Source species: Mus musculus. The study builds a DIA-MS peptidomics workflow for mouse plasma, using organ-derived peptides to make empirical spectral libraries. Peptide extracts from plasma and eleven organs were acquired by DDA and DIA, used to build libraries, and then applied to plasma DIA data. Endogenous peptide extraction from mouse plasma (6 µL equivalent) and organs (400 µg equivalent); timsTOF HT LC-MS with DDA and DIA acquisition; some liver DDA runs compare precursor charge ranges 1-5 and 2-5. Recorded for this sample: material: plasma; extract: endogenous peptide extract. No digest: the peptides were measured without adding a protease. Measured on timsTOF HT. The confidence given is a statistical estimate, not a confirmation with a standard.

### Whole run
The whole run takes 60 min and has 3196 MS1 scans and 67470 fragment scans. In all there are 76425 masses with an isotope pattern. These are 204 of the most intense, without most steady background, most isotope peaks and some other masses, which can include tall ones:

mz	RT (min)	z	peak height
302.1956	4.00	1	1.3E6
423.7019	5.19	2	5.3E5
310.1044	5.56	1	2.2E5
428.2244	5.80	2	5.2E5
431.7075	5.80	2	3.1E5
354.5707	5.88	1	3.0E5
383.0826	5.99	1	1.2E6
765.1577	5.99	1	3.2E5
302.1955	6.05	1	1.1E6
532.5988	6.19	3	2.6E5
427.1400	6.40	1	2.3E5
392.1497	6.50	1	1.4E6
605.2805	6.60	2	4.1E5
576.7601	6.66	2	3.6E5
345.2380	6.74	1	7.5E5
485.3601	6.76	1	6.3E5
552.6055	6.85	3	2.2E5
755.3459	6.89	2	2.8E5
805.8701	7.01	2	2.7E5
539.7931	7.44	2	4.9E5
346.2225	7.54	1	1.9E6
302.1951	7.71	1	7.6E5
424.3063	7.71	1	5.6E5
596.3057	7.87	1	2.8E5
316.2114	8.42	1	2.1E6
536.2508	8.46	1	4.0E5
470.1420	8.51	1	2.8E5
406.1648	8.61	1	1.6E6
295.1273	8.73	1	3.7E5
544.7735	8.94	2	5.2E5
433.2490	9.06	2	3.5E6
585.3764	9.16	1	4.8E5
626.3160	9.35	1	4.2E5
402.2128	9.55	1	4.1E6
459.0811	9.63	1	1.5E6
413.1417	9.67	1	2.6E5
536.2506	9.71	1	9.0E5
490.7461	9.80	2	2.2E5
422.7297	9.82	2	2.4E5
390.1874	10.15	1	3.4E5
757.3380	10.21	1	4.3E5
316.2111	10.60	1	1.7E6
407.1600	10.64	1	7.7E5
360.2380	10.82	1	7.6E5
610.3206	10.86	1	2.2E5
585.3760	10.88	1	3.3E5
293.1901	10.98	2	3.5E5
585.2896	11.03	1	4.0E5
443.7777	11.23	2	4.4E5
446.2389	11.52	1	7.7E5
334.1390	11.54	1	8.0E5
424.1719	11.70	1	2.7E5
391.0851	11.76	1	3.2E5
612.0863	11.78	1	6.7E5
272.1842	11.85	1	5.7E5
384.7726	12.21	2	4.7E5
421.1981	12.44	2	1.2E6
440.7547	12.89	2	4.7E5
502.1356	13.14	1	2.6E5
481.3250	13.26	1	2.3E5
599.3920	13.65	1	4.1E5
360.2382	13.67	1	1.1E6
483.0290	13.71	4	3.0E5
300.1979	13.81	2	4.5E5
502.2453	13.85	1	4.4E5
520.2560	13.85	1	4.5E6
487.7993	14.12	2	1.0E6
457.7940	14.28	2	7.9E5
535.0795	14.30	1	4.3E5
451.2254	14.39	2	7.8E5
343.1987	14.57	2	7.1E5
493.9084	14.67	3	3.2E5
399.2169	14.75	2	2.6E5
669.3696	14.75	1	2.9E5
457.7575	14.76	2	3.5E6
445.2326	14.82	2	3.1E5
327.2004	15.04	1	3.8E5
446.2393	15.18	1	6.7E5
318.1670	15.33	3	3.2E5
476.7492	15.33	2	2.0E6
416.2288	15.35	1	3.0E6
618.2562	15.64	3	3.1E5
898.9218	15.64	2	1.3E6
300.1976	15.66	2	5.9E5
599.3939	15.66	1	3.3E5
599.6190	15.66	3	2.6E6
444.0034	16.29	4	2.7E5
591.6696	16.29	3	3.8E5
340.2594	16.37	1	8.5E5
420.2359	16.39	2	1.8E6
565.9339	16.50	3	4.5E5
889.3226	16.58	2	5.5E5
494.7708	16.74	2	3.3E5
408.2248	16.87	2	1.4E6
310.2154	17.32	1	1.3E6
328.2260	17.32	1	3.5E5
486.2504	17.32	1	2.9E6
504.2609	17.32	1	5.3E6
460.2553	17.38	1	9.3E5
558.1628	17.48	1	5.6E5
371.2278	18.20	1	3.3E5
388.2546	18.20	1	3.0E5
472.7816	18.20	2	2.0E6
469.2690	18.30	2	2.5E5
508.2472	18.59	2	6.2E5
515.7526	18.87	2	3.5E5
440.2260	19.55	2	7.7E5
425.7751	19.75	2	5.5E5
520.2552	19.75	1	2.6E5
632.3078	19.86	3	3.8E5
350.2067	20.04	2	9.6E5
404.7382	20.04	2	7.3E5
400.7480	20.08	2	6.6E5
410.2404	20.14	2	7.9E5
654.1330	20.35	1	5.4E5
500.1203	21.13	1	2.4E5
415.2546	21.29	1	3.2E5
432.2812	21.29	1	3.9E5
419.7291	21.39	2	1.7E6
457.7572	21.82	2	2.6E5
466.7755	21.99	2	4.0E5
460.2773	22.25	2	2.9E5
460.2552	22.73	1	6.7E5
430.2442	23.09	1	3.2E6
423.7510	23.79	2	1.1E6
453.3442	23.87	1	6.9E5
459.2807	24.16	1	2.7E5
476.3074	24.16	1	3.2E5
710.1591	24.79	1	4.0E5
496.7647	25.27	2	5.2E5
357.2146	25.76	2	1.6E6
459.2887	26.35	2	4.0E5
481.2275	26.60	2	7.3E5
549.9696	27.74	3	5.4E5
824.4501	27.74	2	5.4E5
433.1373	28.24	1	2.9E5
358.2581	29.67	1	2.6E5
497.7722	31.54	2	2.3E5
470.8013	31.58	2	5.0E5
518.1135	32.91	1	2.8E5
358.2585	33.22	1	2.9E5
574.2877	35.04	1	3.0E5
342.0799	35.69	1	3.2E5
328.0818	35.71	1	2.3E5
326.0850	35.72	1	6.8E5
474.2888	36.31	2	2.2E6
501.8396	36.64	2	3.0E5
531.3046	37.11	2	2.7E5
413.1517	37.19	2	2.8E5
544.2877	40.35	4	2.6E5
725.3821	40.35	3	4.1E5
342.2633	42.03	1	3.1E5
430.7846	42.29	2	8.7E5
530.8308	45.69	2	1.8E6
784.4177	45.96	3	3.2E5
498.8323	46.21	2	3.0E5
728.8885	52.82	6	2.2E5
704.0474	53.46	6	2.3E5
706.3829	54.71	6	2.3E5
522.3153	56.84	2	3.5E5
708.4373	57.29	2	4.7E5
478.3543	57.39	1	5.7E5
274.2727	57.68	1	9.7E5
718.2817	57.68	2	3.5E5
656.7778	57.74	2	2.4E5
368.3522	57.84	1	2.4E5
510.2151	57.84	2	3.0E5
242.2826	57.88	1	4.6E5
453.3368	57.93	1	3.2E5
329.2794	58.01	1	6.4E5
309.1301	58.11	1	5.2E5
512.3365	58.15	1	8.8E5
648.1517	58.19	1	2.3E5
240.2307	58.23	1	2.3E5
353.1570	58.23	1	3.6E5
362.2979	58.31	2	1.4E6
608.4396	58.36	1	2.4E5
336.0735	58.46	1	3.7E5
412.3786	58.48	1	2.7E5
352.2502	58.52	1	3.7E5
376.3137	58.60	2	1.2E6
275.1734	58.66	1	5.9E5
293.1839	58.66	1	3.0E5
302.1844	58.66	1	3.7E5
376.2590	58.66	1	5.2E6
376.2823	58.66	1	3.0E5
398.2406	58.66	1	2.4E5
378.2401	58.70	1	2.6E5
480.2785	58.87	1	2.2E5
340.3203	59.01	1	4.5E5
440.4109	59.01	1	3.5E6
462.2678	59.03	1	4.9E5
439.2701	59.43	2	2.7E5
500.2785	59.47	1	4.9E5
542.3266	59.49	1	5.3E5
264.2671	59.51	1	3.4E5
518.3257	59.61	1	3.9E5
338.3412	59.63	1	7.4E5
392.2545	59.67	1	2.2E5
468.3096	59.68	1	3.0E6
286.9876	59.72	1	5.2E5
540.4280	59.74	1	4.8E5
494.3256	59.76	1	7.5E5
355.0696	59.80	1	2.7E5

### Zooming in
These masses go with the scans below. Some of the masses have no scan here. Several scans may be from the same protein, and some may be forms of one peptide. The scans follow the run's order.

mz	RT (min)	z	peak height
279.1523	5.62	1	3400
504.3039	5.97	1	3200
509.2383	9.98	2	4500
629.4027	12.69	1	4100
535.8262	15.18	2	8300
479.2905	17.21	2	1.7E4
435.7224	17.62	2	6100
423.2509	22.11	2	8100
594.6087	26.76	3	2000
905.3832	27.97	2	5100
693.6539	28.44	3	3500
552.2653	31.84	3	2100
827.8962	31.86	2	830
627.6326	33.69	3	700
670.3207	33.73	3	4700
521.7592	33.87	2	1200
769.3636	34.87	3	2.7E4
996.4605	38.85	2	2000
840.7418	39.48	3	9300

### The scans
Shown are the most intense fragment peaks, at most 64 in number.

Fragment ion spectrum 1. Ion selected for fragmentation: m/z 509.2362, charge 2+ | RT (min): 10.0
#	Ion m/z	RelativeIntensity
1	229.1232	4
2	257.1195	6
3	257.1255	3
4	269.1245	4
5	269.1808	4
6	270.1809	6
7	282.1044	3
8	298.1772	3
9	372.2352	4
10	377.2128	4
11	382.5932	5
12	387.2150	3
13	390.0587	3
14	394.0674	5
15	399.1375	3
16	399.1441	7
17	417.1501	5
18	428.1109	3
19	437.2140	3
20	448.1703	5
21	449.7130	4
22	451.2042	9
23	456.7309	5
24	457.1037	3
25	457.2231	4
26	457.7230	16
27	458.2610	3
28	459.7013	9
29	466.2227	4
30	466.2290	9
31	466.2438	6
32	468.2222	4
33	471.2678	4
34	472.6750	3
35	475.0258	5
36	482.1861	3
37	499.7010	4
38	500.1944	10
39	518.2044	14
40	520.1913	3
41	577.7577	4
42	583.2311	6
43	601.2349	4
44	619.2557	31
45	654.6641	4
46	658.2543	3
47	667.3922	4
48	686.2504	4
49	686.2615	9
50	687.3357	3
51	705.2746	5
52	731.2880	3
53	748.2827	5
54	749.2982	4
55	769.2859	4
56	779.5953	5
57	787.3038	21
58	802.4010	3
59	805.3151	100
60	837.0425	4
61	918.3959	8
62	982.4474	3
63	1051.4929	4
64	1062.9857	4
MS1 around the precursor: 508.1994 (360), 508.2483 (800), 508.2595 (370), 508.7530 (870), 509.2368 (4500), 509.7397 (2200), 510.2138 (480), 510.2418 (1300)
Peptide call: VLGETTGCHT (confidence 0.99)
Protein: Ubiquinone biosynthesis protein COQ4 homolog, mitochondrial (Coq4, Q8BGB8)
Fragment assignments: 257.1255 is y2; 270.1809 is b3; 399.1441 is y4-H2O; 417.1501 is y4; 449.7130 is b9++; 459.7013 is y9++; 500.1944 is y5-H2O; 518.2044 is y5; 601.2349 is y6-H2O; 619.2557 is y6; 748.2827 is y7; 787.3038 is y8-H2O; 805.3151 is y8; 918.3959 is y9

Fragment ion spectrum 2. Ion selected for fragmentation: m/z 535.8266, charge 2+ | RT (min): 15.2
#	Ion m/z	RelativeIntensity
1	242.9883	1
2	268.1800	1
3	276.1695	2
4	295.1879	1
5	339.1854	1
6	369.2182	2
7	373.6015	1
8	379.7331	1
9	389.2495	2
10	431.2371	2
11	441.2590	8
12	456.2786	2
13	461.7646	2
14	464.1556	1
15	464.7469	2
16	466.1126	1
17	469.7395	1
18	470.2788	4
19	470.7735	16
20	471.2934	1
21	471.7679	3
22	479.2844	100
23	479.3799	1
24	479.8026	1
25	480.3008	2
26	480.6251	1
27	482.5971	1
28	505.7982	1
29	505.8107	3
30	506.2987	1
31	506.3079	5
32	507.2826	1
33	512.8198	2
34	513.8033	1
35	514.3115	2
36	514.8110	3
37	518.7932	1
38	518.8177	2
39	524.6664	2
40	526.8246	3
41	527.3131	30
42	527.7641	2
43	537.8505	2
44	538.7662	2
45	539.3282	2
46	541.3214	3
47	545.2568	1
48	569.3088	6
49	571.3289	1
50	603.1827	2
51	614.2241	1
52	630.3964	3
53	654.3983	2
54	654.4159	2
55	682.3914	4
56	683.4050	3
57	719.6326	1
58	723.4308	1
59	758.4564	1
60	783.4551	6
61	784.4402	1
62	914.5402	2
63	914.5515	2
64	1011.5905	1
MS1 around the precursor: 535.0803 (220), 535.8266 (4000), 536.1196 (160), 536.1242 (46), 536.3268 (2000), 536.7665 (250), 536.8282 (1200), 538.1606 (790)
Peptide call: RGVQQLTRL (confidence 0.99)
Protein: SCY1-like protein 2 (Scyl2, Q8CFE4)
Fragment assignments: 295.1879 is b3-H2O; 379.7331 is y6++; 389.2495 is y3; 441.2590 is b4; 461.7646 is b8-NH3++; 470.2788 is b8++; 526.8246 is precursor-H2O++; 527.3131 is precursor-NH3++; 541.3214 is a5; 569.3088 is b5; 630.3964 is y5; 682.3914 is b6; 758.4564 is y6; 783.4551 is b7; 914.5402 is y8

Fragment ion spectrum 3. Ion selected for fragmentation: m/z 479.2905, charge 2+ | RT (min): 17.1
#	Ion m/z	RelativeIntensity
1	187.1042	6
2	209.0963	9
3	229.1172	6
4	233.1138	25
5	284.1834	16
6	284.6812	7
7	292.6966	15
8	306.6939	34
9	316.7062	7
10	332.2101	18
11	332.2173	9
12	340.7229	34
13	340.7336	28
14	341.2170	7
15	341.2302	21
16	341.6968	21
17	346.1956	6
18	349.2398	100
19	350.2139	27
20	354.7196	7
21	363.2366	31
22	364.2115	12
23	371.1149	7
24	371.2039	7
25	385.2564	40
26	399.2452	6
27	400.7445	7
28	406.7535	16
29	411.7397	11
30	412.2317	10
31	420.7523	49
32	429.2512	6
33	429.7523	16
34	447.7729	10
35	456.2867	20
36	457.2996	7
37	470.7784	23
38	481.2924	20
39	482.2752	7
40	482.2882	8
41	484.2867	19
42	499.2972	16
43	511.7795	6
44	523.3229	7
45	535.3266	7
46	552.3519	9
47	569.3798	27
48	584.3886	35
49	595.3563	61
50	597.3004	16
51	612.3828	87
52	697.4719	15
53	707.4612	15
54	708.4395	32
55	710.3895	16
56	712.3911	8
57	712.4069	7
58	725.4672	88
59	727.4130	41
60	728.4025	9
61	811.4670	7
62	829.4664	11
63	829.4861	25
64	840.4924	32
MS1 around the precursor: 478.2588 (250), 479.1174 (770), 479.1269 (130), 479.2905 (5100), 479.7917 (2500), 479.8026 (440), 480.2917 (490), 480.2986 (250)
Peptide call: KGAKNILDV (confidence 0.95)
Protein: Porphobilinogen deaminase (Hmbs, P22907)
Fragment assignments: 229.1172 is int LD; 233.1138 is y2; 306.6939 is b6++; 341.2170 is int NIL; 346.1956 is y3; 354.7196 is b7-NH3++; 363.2366 is b7++; 371.2039 is int GAKN; 385.2564 is b4; 411.7397 is b8-H2O++; 412.2317 is b8-NH3++; 420.7523 is b8++; 470.7784 is precursor-NH3++; 481.2924 is b5-H2O; 482.2752 is b5-NH3; 499.2972 is b5; 584.3886 is a6; 595.3563 is b6-NH3; 612.3828 is b6; 697.4719 is a7; 707.4612 is b7-H2O; 708.4395 is b7-NH3; 725.4672 is b7; 811.4670 is y8-H2O; 829.4861 is y8; 840.4924 is b8

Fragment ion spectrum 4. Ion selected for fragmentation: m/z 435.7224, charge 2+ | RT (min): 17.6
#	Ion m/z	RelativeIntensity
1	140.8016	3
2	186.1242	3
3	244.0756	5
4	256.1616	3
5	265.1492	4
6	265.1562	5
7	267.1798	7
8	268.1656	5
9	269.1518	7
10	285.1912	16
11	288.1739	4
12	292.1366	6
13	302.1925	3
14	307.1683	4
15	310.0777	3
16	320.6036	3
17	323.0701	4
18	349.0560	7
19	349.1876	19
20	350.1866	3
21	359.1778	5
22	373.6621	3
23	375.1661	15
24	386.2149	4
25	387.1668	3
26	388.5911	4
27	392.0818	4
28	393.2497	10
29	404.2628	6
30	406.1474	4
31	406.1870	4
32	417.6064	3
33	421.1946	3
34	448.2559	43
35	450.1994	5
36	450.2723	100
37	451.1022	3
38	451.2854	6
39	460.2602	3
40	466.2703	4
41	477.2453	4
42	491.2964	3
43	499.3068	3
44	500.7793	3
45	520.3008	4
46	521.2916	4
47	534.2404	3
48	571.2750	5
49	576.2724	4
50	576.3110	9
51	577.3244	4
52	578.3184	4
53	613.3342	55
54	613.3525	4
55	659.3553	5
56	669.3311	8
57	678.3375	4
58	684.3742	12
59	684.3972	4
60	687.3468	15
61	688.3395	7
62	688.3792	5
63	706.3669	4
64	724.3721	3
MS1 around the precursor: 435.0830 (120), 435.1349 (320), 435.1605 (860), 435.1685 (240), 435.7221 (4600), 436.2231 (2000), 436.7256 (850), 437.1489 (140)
Peptide call: EGAYGKVF (confidence 0.99)
Protein: Cyclin-dependent kinase 6 (Cdk6, Q64261)
Fragment assignments: 186.1242 is int GK; 265.1562 is y2; 285.1912 is int GKV; 307.1683 is y5++; 349.1876 is int YGK; 393.2497 is y3; 448.2559 is int YGKV; 450.2723 is y4; 613.3342 is y5; 684.3742 is y6; 687.3468 is b7-H2O; 688.3395 is b7-NH3; 724.3721 is y7-NH3

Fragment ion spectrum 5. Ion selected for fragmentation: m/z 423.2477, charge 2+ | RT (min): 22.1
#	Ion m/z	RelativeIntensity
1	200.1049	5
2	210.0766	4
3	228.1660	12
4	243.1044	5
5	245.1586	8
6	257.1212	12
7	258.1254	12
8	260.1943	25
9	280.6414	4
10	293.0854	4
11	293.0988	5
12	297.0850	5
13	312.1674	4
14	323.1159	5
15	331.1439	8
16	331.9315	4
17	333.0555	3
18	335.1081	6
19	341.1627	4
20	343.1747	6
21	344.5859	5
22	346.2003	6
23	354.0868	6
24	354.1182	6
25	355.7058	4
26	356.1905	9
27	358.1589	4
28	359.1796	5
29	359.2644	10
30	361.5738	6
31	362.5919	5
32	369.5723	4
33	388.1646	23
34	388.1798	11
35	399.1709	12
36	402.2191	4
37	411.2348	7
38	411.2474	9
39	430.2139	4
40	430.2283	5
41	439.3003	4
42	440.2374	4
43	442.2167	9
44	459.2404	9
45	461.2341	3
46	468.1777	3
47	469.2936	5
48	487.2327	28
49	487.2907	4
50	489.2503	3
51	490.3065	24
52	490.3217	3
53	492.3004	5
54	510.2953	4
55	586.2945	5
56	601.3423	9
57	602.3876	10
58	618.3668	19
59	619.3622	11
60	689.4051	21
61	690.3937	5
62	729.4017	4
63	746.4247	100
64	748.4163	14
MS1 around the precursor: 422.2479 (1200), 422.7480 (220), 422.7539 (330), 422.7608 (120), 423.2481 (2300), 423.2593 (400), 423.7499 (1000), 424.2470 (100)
Peptide call: VGAQMVKL (confidence 0.99)
Protein: Speckle targeted PIP5K1A-regulated poly(A) polymerase (Tut1, Q8R3F9)
Fragment assignments: 200.1049 is int AQ; 260.1943 is y2; 331.1439 is int AQM; 356.1905 is b4; 359.2644 is y3; 388.1646 is int GAQM; 430.2139 is int AQMV; 459.2404 is a5; 487.2327 is b5; 490.3065 is y4; 586.2945 is b6; 601.3423 is y5-NH3; 618.3668 is y5; 689.4051 is y6; 729.4017 is y7-NH3; 746.4247 is y7

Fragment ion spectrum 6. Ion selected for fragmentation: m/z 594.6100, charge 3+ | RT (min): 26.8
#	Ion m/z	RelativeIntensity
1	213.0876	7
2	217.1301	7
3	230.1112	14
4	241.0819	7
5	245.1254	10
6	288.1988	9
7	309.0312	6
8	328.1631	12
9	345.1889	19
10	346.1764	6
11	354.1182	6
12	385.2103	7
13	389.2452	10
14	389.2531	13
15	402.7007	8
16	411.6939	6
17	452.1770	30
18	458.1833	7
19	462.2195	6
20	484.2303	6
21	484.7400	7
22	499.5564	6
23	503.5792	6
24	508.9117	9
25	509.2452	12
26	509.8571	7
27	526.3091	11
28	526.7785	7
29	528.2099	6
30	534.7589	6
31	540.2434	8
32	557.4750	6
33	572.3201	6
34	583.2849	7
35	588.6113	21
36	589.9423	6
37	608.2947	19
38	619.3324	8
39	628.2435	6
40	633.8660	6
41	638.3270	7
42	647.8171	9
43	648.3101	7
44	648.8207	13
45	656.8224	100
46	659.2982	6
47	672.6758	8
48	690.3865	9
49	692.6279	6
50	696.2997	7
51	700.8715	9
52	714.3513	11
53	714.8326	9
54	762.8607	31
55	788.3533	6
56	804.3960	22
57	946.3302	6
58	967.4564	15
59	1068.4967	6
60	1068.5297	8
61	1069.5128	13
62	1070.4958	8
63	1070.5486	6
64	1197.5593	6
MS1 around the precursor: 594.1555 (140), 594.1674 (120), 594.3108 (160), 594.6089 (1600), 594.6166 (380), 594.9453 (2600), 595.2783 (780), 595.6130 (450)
Peptide call: QEPDPFTYDYHTLR (confidence 0.99)
Protein: Phospholemman (Fxyd1, Q9Z239)
Fragment assignments: 213.0876 is int PD; 230.1112 is a2; 241.0819 is b2-NH3; 245.1254 is int PF; 288.1988 is y2; 328.1631 is int PFT-H2O; 345.1889 is y5++; 346.1764 is int PFT; 389.2531 is y3; 402.7007 is y6++; 452.1770 is b4-H2O; 484.2303 is y7++; 526.3091 is y4; 534.7589 is y8++; 588.6113 is precursor-H2O+++; 608.2947 is y9++; 647.8171 is y10-H2O++; 648.3101 is y10-NH3++; 656.8224 is y10++; 696.2997 is b6-H2O; 762.8607 is y12++; 804.3960 is y6; 967.4564 is y7; 1068.4967 is y8; 1197.5593 is y9-H2O

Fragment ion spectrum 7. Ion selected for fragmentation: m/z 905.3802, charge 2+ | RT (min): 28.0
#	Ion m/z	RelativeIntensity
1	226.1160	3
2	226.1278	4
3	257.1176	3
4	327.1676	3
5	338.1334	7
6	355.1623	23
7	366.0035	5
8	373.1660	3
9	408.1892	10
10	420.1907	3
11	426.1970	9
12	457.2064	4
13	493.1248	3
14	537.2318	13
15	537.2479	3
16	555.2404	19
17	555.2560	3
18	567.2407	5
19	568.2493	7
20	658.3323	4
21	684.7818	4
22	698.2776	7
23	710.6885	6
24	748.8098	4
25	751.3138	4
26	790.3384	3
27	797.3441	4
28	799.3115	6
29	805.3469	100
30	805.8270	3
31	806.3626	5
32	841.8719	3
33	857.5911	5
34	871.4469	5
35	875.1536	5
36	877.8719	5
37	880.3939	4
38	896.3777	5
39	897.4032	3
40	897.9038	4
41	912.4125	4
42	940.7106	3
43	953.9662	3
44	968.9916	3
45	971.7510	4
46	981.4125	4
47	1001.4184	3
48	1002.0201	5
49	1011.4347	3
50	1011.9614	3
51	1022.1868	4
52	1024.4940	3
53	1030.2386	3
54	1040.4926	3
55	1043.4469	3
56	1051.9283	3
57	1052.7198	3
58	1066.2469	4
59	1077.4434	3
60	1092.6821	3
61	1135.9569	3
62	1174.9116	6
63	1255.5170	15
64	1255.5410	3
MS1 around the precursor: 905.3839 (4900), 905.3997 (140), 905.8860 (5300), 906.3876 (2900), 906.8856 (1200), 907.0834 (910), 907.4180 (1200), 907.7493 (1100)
Peptide call: EAPQEPDPFTYDYHT (confidence 0.99)
Protein: Phospholemman (Fxyd1, Q9Z239)
Fragment assignments: 355.1623 is int PQE; 408.1892 is b4-H2O; 420.1907 is y3; 426.1970 is b4; 457.2064 is int PDPF; 537.2318 is b5-H2O; 555.2404 is b5; 567.2407 is int PQEPD; 698.2776 is y5; 799.3115 is y6; 805.3469 is y13++; 896.3777 is precursor-H2O++; 1011.4347 is b9; 1043.4469 is y8; 1255.5170 is y10

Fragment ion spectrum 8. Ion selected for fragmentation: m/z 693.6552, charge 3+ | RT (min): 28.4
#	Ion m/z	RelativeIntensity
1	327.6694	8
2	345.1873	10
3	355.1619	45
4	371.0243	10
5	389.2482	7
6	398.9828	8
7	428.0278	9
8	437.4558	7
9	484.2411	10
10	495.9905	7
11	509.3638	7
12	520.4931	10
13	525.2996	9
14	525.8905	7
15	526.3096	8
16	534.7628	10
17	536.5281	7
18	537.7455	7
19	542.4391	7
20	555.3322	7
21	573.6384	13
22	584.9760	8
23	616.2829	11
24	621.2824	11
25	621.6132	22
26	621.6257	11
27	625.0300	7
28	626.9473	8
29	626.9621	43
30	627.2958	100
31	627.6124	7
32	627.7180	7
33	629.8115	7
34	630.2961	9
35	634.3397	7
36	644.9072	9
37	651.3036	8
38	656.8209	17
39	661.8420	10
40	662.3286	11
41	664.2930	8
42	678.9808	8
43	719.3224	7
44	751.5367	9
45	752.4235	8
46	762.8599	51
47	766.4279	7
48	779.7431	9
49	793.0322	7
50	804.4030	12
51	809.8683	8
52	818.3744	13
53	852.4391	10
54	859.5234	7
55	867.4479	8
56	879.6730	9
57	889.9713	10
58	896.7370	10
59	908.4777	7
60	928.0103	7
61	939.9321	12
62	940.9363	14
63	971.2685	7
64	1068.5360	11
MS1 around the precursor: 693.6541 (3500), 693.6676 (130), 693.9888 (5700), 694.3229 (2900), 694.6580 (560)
Against scan 6, the neutral mass is about 297.14 Da heavier. Shared peaks include that scan's y3, y4, y5++, y6, y7++, y8++, y10++ and y12++.
Peptide call: EAPQEPDPFTYDYHTLR (confidence 0.99)
Protein: Phospholemman (Fxyd1, Q9Z239)
Fragment assignments: 345.1873 is y5++; 389.2482 is y3; 484.2411 is y7++; 526.3096 is y4; 534.7628 is y8++; 626.9621 is y15+++; 656.8209 is y10++; 762.8599 is y12++; 804.4030 is y6; 818.3744 is y13-H2O++; 939.9321 is y15++

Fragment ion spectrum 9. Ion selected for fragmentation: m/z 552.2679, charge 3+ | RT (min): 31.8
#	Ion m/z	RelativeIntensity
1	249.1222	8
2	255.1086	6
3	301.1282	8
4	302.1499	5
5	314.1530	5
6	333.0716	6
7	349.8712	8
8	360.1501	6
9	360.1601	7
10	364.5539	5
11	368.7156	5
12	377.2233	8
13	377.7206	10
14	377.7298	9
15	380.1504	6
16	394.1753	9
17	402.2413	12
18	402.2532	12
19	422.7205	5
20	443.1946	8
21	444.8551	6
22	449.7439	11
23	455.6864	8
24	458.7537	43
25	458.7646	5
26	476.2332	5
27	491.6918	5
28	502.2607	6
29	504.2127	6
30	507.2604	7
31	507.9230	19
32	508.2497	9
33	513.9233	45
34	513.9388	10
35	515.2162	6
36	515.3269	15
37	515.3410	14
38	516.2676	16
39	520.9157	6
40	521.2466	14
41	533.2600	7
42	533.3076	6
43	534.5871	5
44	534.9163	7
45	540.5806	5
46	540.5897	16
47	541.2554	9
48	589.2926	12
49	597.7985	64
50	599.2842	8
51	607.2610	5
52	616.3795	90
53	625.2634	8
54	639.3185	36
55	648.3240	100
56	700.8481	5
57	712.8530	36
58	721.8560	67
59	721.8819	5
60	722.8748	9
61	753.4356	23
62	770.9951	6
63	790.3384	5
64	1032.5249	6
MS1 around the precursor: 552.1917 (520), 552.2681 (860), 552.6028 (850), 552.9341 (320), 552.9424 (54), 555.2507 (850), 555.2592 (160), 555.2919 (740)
Peptide call: DPFTYDYHTLRIGG (confidence 0.99)
Protein: Phospholemman (Fxyd1, Q9Z239)
Fragment assignments: 249.1222 is int FT; 301.1282 is int YH; 360.1601 is b3; 377.2233 is y7++; 402.2413 is y4; 443.1946 is b4-H2O; 449.7439 is y8-H2O++; 458.7537 is y8++; 507.2604 is y9-H2O++; 513.9233 is y13+++; 515.3269 is y5; 516.2676 is y9++; 589.2926 is y10-NH3++; 597.7985 is y10++; 616.3795 is y6; 639.3185 is y11-H2O++; 648.3240 is y11++; 712.8530 is y12-H2O++; 721.8560 is y12++; 753.4356 is y7

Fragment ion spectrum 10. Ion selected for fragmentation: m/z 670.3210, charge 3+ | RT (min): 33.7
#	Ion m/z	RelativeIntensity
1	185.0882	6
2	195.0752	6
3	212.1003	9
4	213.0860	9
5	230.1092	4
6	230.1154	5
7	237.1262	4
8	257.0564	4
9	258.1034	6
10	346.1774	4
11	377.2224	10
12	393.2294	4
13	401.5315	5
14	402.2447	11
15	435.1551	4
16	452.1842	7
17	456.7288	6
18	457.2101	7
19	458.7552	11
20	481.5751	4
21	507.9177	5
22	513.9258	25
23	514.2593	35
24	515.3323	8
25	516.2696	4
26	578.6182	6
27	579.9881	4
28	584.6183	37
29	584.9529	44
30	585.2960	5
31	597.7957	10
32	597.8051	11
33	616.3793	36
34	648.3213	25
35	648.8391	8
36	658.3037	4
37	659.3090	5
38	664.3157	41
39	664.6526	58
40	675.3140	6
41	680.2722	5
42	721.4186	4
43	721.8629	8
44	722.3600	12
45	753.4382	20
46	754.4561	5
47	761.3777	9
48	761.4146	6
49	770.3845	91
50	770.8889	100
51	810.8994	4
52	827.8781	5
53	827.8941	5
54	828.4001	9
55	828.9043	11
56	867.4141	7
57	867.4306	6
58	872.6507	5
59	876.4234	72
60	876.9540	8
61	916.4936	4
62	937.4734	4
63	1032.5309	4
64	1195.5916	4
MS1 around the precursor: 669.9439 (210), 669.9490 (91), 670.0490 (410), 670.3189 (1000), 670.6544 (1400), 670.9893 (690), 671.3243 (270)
Compared with scan 6, this peptide measures about 227.13 Da heavier. Moved by the same mass, divided by the ion's charge: that scan's y2 to 515.3323 (y5 here), y3 to 616.3793 (y6 here), y4 to 753.4382 (y7 here), y5++ to 458.7552 (y8++ here), y6++ to 516.2696 (y9++ here).
Peptide call: QEPDPFTYDYHTLRIGG (confidence 0.99)
Protein: Phospholemman (Fxyd1, Q9Z239)
Fragment assignments: 213.0860 is int PD; 230.1154 is a2; 258.1034 is b2; 346.1774 is int PFT; 377.2224 is y7++; 402.2447 is y4; 452.1842 is b4-H2O; 457.2101 is int PDPF; 458.7552 is y8++; 515.3323 is y5; 516.2696 is y9++; 584.6183 is y15+++; 584.9529 is y15+++ iso1; 597.7957 is y10++; 616.3793 is y6; 648.3213 is y11++; 664.3157 is precursor-H2O+++; 664.6526 is precursor-NH3+++; 721.8629 is y12++; 722.3600 is y12++ iso1; 753.4382 is y7; 761.3777 is y13-H2O++; 770.3845 is y13++; 770.8889 is y13++ iso1; 827.8941 is y14++; 828.4001 is y14++ iso1; 828.9043 is y14++ iso2; 867.4141 is y15-H2O++; 876.4234 is y15++; 916.4936 is y8

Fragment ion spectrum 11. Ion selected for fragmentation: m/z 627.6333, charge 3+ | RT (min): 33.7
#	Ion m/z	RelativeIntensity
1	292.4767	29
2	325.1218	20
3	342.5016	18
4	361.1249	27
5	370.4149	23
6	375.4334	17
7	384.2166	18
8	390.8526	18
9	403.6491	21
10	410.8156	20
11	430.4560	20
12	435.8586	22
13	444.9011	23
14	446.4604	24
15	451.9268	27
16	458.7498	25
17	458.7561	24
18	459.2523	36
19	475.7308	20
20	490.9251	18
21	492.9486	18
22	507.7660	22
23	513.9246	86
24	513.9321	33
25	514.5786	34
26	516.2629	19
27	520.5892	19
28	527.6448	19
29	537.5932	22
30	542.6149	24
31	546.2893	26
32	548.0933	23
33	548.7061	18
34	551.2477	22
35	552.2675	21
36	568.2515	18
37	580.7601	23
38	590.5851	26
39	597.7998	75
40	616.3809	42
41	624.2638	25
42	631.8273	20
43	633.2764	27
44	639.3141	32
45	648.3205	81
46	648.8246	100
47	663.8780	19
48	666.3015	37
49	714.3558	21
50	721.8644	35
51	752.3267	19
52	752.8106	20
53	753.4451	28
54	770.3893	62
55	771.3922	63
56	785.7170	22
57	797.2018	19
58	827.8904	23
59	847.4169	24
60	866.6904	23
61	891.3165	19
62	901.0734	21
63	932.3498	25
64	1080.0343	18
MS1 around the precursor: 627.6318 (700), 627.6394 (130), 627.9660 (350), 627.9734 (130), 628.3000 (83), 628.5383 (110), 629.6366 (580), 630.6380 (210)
Relative to scan 10, the neutral mass is about 128.06 Da lighter. The peaks in common include scan 10's y7, y8++, y9++, y10++, y11++, y12++, y13++ and y14++.
Peptide call: EPDPFTYDYHTLRIGG (confidence 0.99)
Protein: Phospholemman (Fxyd1, Q9Z239)
Fragment assignments: 458.7561 is y8++; 507.7660 is y9-NH3++; 513.9246 is y13+++; 516.2629 is y9++; 552.2675 is y14+++; 568.2515 is b5-H2O; 597.7998 is y10++; 616.3809 is y6; 624.2638 is b10-H2O++; 639.3141 is y11-H2O++; 648.3205 is y11++; 648.8246 is y11++ iso1; 721.8644 is y12++; 753.4451 is y7; 770.3893 is y13++; 827.8904 is y14++

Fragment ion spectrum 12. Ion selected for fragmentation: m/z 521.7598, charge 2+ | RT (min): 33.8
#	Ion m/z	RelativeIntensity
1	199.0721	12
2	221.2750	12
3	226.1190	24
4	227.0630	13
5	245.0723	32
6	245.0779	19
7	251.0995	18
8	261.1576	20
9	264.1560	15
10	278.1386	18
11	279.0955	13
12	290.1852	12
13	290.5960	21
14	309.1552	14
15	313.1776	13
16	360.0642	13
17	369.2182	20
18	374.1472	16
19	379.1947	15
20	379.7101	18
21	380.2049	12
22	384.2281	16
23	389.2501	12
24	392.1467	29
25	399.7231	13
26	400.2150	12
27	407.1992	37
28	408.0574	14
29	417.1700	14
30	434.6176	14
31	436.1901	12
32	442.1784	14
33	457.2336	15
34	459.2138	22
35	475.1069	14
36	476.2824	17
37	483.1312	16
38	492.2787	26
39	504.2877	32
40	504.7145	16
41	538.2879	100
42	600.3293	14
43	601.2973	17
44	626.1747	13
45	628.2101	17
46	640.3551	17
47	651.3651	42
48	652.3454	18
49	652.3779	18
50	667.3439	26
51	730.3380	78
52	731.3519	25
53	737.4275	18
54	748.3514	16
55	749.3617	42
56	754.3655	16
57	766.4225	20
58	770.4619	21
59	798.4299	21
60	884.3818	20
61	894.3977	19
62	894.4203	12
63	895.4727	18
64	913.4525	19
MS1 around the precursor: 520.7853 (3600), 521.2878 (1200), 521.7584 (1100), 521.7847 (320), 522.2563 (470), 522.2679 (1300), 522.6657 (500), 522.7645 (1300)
Peptide call: EDFLKDYI (confidence 0.98)
Protein: Probable ATP-dependent RNA helicase DDX5 (Ddx5, Q61656)
Fragment assignments: 227.0630 is b2-H2O; 245.0779 is b2; 392.1467 is b3; 399.7231 is y6++; 457.2336 is y7++; 538.2879 is y4; 651.3651 is y5; 730.3380 is b6-H2O; 748.3514 is b6; 798.4299 is y6; 894.3977 is b7-NH3; 895.4727 is y7-H2O; 913.4525 is y7

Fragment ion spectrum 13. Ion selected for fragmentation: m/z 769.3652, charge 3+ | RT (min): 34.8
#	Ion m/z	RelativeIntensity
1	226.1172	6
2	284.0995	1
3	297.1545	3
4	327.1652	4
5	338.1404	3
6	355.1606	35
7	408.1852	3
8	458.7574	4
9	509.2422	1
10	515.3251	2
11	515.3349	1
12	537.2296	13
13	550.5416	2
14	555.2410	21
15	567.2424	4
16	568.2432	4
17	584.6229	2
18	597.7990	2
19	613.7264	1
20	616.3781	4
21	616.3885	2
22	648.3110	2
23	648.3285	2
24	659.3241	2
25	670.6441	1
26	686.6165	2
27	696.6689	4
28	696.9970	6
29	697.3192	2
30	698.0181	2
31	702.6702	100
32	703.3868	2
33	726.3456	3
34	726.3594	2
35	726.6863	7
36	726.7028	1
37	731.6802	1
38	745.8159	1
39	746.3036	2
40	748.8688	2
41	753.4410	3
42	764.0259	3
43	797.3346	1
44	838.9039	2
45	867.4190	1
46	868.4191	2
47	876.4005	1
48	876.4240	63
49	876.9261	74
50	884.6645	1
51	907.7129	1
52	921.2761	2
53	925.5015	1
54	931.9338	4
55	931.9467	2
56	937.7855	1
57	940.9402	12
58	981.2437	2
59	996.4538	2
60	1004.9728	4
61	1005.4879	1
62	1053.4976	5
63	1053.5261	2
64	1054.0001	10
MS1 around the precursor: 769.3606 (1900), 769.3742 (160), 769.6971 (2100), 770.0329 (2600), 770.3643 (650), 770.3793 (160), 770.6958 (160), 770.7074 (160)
Relative to scan 8, the neutral mass is about 227.13 Da heavier. Moved by the same mass, divided by the ion's charge: that scan's y3 to 616.3781 (y6 here), y4 to 753.4410 (y7 here), y5++ to 458.7574 (y8++ here), y7++ to 597.7990 (y10++ here), y8++ to 648.3285 (y11++ here).
Peptide call: EAPQEPDPFTYDYHTLRIGG (confidence 0.99)
Protein: Phospholemman (Fxyd1, Q9Z239)
Fragment assignments: 297.1545 is int APQ; 355.1606 is int PQE; 408.1852 is b4-H2O; 458.7574 is y8++; 509.2422 is int PFTY; 515.3251 is y5; 537.2296 is b5-H2O; 555.2410 is b5; 567.2424 is int PQEPD; 597.7990 is y10++; 616.3781 is y6; 648.3285 is y11++; 702.6702 is y18+++; 726.3456 is y19+++; 726.6863 is y19+++ iso1; 753.4410 is y7; 867.4190 is y15-H2O++; 876.4240 is y15++; 876.9261 is y15++ iso1; 931.9338 is y16-H2O++; 940.9402 is y16++; 996.4538 is y17-NH3++; 1004.9728 is y17++; 1053.4976 is y18++; 1054.0001 is y18++ iso1

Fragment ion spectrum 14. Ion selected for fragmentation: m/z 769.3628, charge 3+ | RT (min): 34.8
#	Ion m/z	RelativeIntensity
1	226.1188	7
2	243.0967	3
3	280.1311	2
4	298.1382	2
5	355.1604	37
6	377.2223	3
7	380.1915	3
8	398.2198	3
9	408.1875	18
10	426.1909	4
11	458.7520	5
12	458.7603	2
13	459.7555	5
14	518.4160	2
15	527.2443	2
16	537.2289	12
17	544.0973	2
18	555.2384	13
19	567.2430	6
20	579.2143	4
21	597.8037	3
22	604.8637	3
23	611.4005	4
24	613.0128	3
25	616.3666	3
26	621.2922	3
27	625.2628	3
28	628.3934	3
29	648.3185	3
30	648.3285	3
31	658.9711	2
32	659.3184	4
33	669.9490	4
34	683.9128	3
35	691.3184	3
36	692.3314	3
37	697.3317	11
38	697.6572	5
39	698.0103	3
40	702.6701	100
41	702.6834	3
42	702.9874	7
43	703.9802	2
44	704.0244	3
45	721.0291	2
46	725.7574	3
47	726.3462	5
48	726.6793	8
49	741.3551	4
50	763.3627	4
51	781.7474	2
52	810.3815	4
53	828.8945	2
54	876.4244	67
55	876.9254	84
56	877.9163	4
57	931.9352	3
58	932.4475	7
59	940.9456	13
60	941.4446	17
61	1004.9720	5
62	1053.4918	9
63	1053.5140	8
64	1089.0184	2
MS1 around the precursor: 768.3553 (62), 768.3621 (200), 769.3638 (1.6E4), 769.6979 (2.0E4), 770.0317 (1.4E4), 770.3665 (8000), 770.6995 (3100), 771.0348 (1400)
The same precursor as scan 13 and at about the same time. Shared peaks include scan 13's y10++, y11++, y15++, y16++, y17++, y18++, y18+++ and y19+++.
Peptide call: EAPQEPDPFTYDYHTLRIGG (confidence 0.99)
Protein: Phospholemman (Fxyd1, Q9Z239)
Fragment assignments: 280.1311 is b3-H2O; 298.1382 is b3; 355.1604 is int PQE; 377.2223 is y7++; 408.1875 is b4-H2O; 426.1909 is b4; 458.7520 is y8++; 527.2443 is a5; 537.2289 is b5-H2O; 555.2384 is b5; 567.2430 is int PQEPD; 579.2143 is int YDYH; 597.8037 is y10++; 616.3666 is y6; 648.3185 is y11++; 702.6701 is y18+++; 726.3462 is y19+++; 726.6793 is y19+++ iso1; 763.3627 is precursor-H2O+++; 876.4244 is y15++; 876.9254 is y15++ iso1; 931.9352 is y16-H2O++; 932.4475 is y16-NH3++; 940.9456 is y16++; 941.4446 is y16++ iso1; 1004.9720 is y17++; 1053.4918 is y18++; 1089.0184 is y19++

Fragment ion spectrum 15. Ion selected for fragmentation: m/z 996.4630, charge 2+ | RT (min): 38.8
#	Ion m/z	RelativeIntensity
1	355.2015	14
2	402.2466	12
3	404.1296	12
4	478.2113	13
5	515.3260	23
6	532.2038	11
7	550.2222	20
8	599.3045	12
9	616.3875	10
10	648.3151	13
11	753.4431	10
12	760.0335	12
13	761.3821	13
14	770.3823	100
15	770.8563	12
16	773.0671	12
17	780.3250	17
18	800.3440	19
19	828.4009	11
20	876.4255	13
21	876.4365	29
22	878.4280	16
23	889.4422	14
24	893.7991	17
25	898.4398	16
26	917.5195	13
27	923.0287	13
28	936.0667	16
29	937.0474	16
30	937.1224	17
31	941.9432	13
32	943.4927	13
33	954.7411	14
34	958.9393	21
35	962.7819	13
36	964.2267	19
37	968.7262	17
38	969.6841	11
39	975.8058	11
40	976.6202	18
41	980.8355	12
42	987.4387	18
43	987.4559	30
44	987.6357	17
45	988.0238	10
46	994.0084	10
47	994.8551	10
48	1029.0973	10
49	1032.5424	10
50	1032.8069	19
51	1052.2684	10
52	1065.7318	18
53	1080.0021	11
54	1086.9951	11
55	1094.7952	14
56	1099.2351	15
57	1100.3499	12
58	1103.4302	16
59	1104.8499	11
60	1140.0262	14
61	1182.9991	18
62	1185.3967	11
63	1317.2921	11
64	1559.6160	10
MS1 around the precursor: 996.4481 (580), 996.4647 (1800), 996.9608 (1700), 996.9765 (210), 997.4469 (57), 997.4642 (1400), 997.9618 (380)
Relative to scan 10, the neutral mass is about 17.03 Da lighter. The peaks in common include scan 10's y4, y5, y6, y7, y11++, y13++ and y15++.
Peptide call: [-17.0265]-QEPDPFTYDYHTLRIGG (confidence 0.99)
Protein: Phospholemman (Fxyd1, Q9Z239)
Fragment assignments: 402.2466 is y4; 515.3260 is y5; 532.2038 is b5-H2O; 550.2222 is b5; 616.3875 is y6; 648.3151 is y11++; 753.4431 is y7; 761.3821 is y13-H2O++; 770.3823 is y13++; 780.3250 is b7-H2O; 876.4255 is y15++; 958.9393 is b16++; 987.4559 is precursor-H2O++

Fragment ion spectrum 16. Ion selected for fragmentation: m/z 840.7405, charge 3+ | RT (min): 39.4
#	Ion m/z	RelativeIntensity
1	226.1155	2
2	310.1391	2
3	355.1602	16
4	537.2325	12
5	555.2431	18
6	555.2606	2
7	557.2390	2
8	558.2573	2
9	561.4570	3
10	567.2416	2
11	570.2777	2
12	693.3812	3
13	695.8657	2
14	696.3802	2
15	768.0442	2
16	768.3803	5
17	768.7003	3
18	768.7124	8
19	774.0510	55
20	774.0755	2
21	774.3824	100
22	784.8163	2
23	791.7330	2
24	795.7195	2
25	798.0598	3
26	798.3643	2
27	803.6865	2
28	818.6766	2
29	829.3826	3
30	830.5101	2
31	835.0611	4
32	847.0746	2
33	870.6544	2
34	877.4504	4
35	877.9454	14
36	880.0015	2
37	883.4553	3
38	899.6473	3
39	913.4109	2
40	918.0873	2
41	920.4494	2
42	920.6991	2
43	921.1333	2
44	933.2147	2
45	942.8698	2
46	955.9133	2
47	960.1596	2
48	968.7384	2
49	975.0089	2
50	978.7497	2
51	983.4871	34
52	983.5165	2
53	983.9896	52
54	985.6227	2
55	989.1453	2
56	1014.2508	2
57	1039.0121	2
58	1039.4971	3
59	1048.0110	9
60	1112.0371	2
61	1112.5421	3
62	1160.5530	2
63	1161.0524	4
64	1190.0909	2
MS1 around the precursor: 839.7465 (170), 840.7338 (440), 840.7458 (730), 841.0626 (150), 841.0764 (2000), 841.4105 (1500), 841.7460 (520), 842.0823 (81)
Relative to scan 13, this peptide measures about 214.13 Da heavier. Recurring here: scan 13's b5. Moved by the same mass, divided by the ion's charge: that scan's y6 to 830.5101 (y8 here), y15++ to 983.4871 (y17++ here), y16++ to 1048.0110 (y18++ here), y17++ to 1112.0371 (y19++ here), y18++ to 1160.5530 (y20++ here).
Peptide call: EAPQEPDPFTYDYHTLRIGGLT (confidence 0.90)
Protein: Phospholemman (Fxyd1, Q9Z239)
Fragment assignments: 310.1391 is int PDP; 355.1602 is int PQE; 537.2325 is b5-H2O; 555.2431 is b5; 558.2573 is int PDPFT; 567.2416 is int PQEPD; 695.8657 is y12-H2O++; 774.0510 is y20+++; 774.3824 is y20+++ iso1; 830.5101 is y8; 835.0611 is precursor-NH3+++; 877.4504 is y15++; 983.4871 is y17++; 983.9896 is y17++ iso1; 1039.0121 is y18-H2O++; 1039.4971 is y18-NH3++; 1048.0110 is y18++; 1112.0371 is y19++; 1112.5421 is y19++ iso1; 1160.5530 is y20++; 1161.0524 is y20++ iso1

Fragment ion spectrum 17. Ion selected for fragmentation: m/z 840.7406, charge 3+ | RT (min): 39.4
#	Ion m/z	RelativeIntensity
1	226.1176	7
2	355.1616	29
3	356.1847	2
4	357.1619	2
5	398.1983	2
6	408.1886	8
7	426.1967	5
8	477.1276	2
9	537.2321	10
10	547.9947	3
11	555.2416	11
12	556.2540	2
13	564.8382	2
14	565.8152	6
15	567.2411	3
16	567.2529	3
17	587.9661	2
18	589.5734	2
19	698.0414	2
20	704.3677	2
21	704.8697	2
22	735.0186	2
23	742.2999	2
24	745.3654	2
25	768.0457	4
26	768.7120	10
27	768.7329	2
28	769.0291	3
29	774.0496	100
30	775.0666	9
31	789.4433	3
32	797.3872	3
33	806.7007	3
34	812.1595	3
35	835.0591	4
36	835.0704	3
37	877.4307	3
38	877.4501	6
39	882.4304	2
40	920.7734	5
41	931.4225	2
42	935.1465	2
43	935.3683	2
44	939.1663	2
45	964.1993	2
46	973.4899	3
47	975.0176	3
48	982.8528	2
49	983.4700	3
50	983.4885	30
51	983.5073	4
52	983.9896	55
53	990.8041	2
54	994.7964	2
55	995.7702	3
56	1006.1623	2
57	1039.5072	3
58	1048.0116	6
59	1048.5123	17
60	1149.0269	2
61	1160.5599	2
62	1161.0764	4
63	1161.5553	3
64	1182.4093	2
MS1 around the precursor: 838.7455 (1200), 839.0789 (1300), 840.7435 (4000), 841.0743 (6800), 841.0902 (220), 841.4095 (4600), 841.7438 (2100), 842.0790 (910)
Same precursor as scan 16 and at about the same time. Shared peaks include scan 16's b5, y15++, y17++, y18++, y20++ and y20+++.
Peptide call: EAPQEPDPFTYDYHTLRIGGLT (confidence 0.90)
Protein: Phospholemman (Fxyd1, Q9Z239)
Fragment assignments: 355.1616 is int PQE; 408.1886 is b4-H2O; 426.1967 is b4; 537.2321 is b5-H2O; 555.2416 is b5; 565.8152 is y10++; 567.2411 is int PQEPD; 704.8697 is y12++; 774.0496 is y20+++; 835.0591 is precursor-NH3+++; 877.4501 is y15++; 983.4885 is y17++; 983.9896 is y17++ iso1; 1039.5072 is y18-NH3++; 1048.0116 is y18++; 1160.5599 is y20++

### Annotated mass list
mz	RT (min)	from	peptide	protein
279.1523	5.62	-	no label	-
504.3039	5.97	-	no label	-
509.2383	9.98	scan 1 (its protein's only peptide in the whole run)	VLGETTGCHT	Coq4 (rests on one peptide)
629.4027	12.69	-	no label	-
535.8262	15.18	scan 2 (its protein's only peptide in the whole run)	RGVQQLTRL	Scyl2 (rests on one peptide)
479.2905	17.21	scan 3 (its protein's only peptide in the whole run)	KGAKNILDV	Hmbs (rests on one peptide)
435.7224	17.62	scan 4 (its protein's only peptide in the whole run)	EGAYGKVF	Cdk6 (rests on one peptide)
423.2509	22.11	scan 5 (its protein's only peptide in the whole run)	VGAQMVKL	Tut1 (rests on one peptide)
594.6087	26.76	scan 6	QEPDPFTYDYHTLR	Fxyd1
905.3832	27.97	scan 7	EAPQEPDPFTYDYHT	Fxyd1
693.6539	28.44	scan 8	EAPQEPDPFTYDYHTLR	Fxyd1
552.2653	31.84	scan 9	DPFTYDYHTLRIGG	Fxyd1
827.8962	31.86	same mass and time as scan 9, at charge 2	DPFTYDYHTLRIGG	Fxyd1
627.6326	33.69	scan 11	EPDPFTYDYHTLRIGG	Fxyd1
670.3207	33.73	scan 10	QEPDPFTYDYHTLRIGG	Fxyd1
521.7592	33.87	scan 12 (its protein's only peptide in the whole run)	EDFLKDYI	Ddx5 (rests on one peptide)
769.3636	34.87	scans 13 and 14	EAPQEPDPFTYDYHTLRIGG	Fxyd1
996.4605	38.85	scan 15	[-17.0265]-QEPDPFTYDYHTLRIGG	Fxyd1
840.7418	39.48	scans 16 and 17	EAPQEPDPFTYDYHTLRIGGLT	Fxyd1

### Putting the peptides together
- Scans 6, 7, 8, 9, 10, 11, 13, 14, 15, 16 and 17: 8 peptides of Phospholemman (Fxyd1, Q9Z239). These scans cover residues 21-42 of its 92 residues.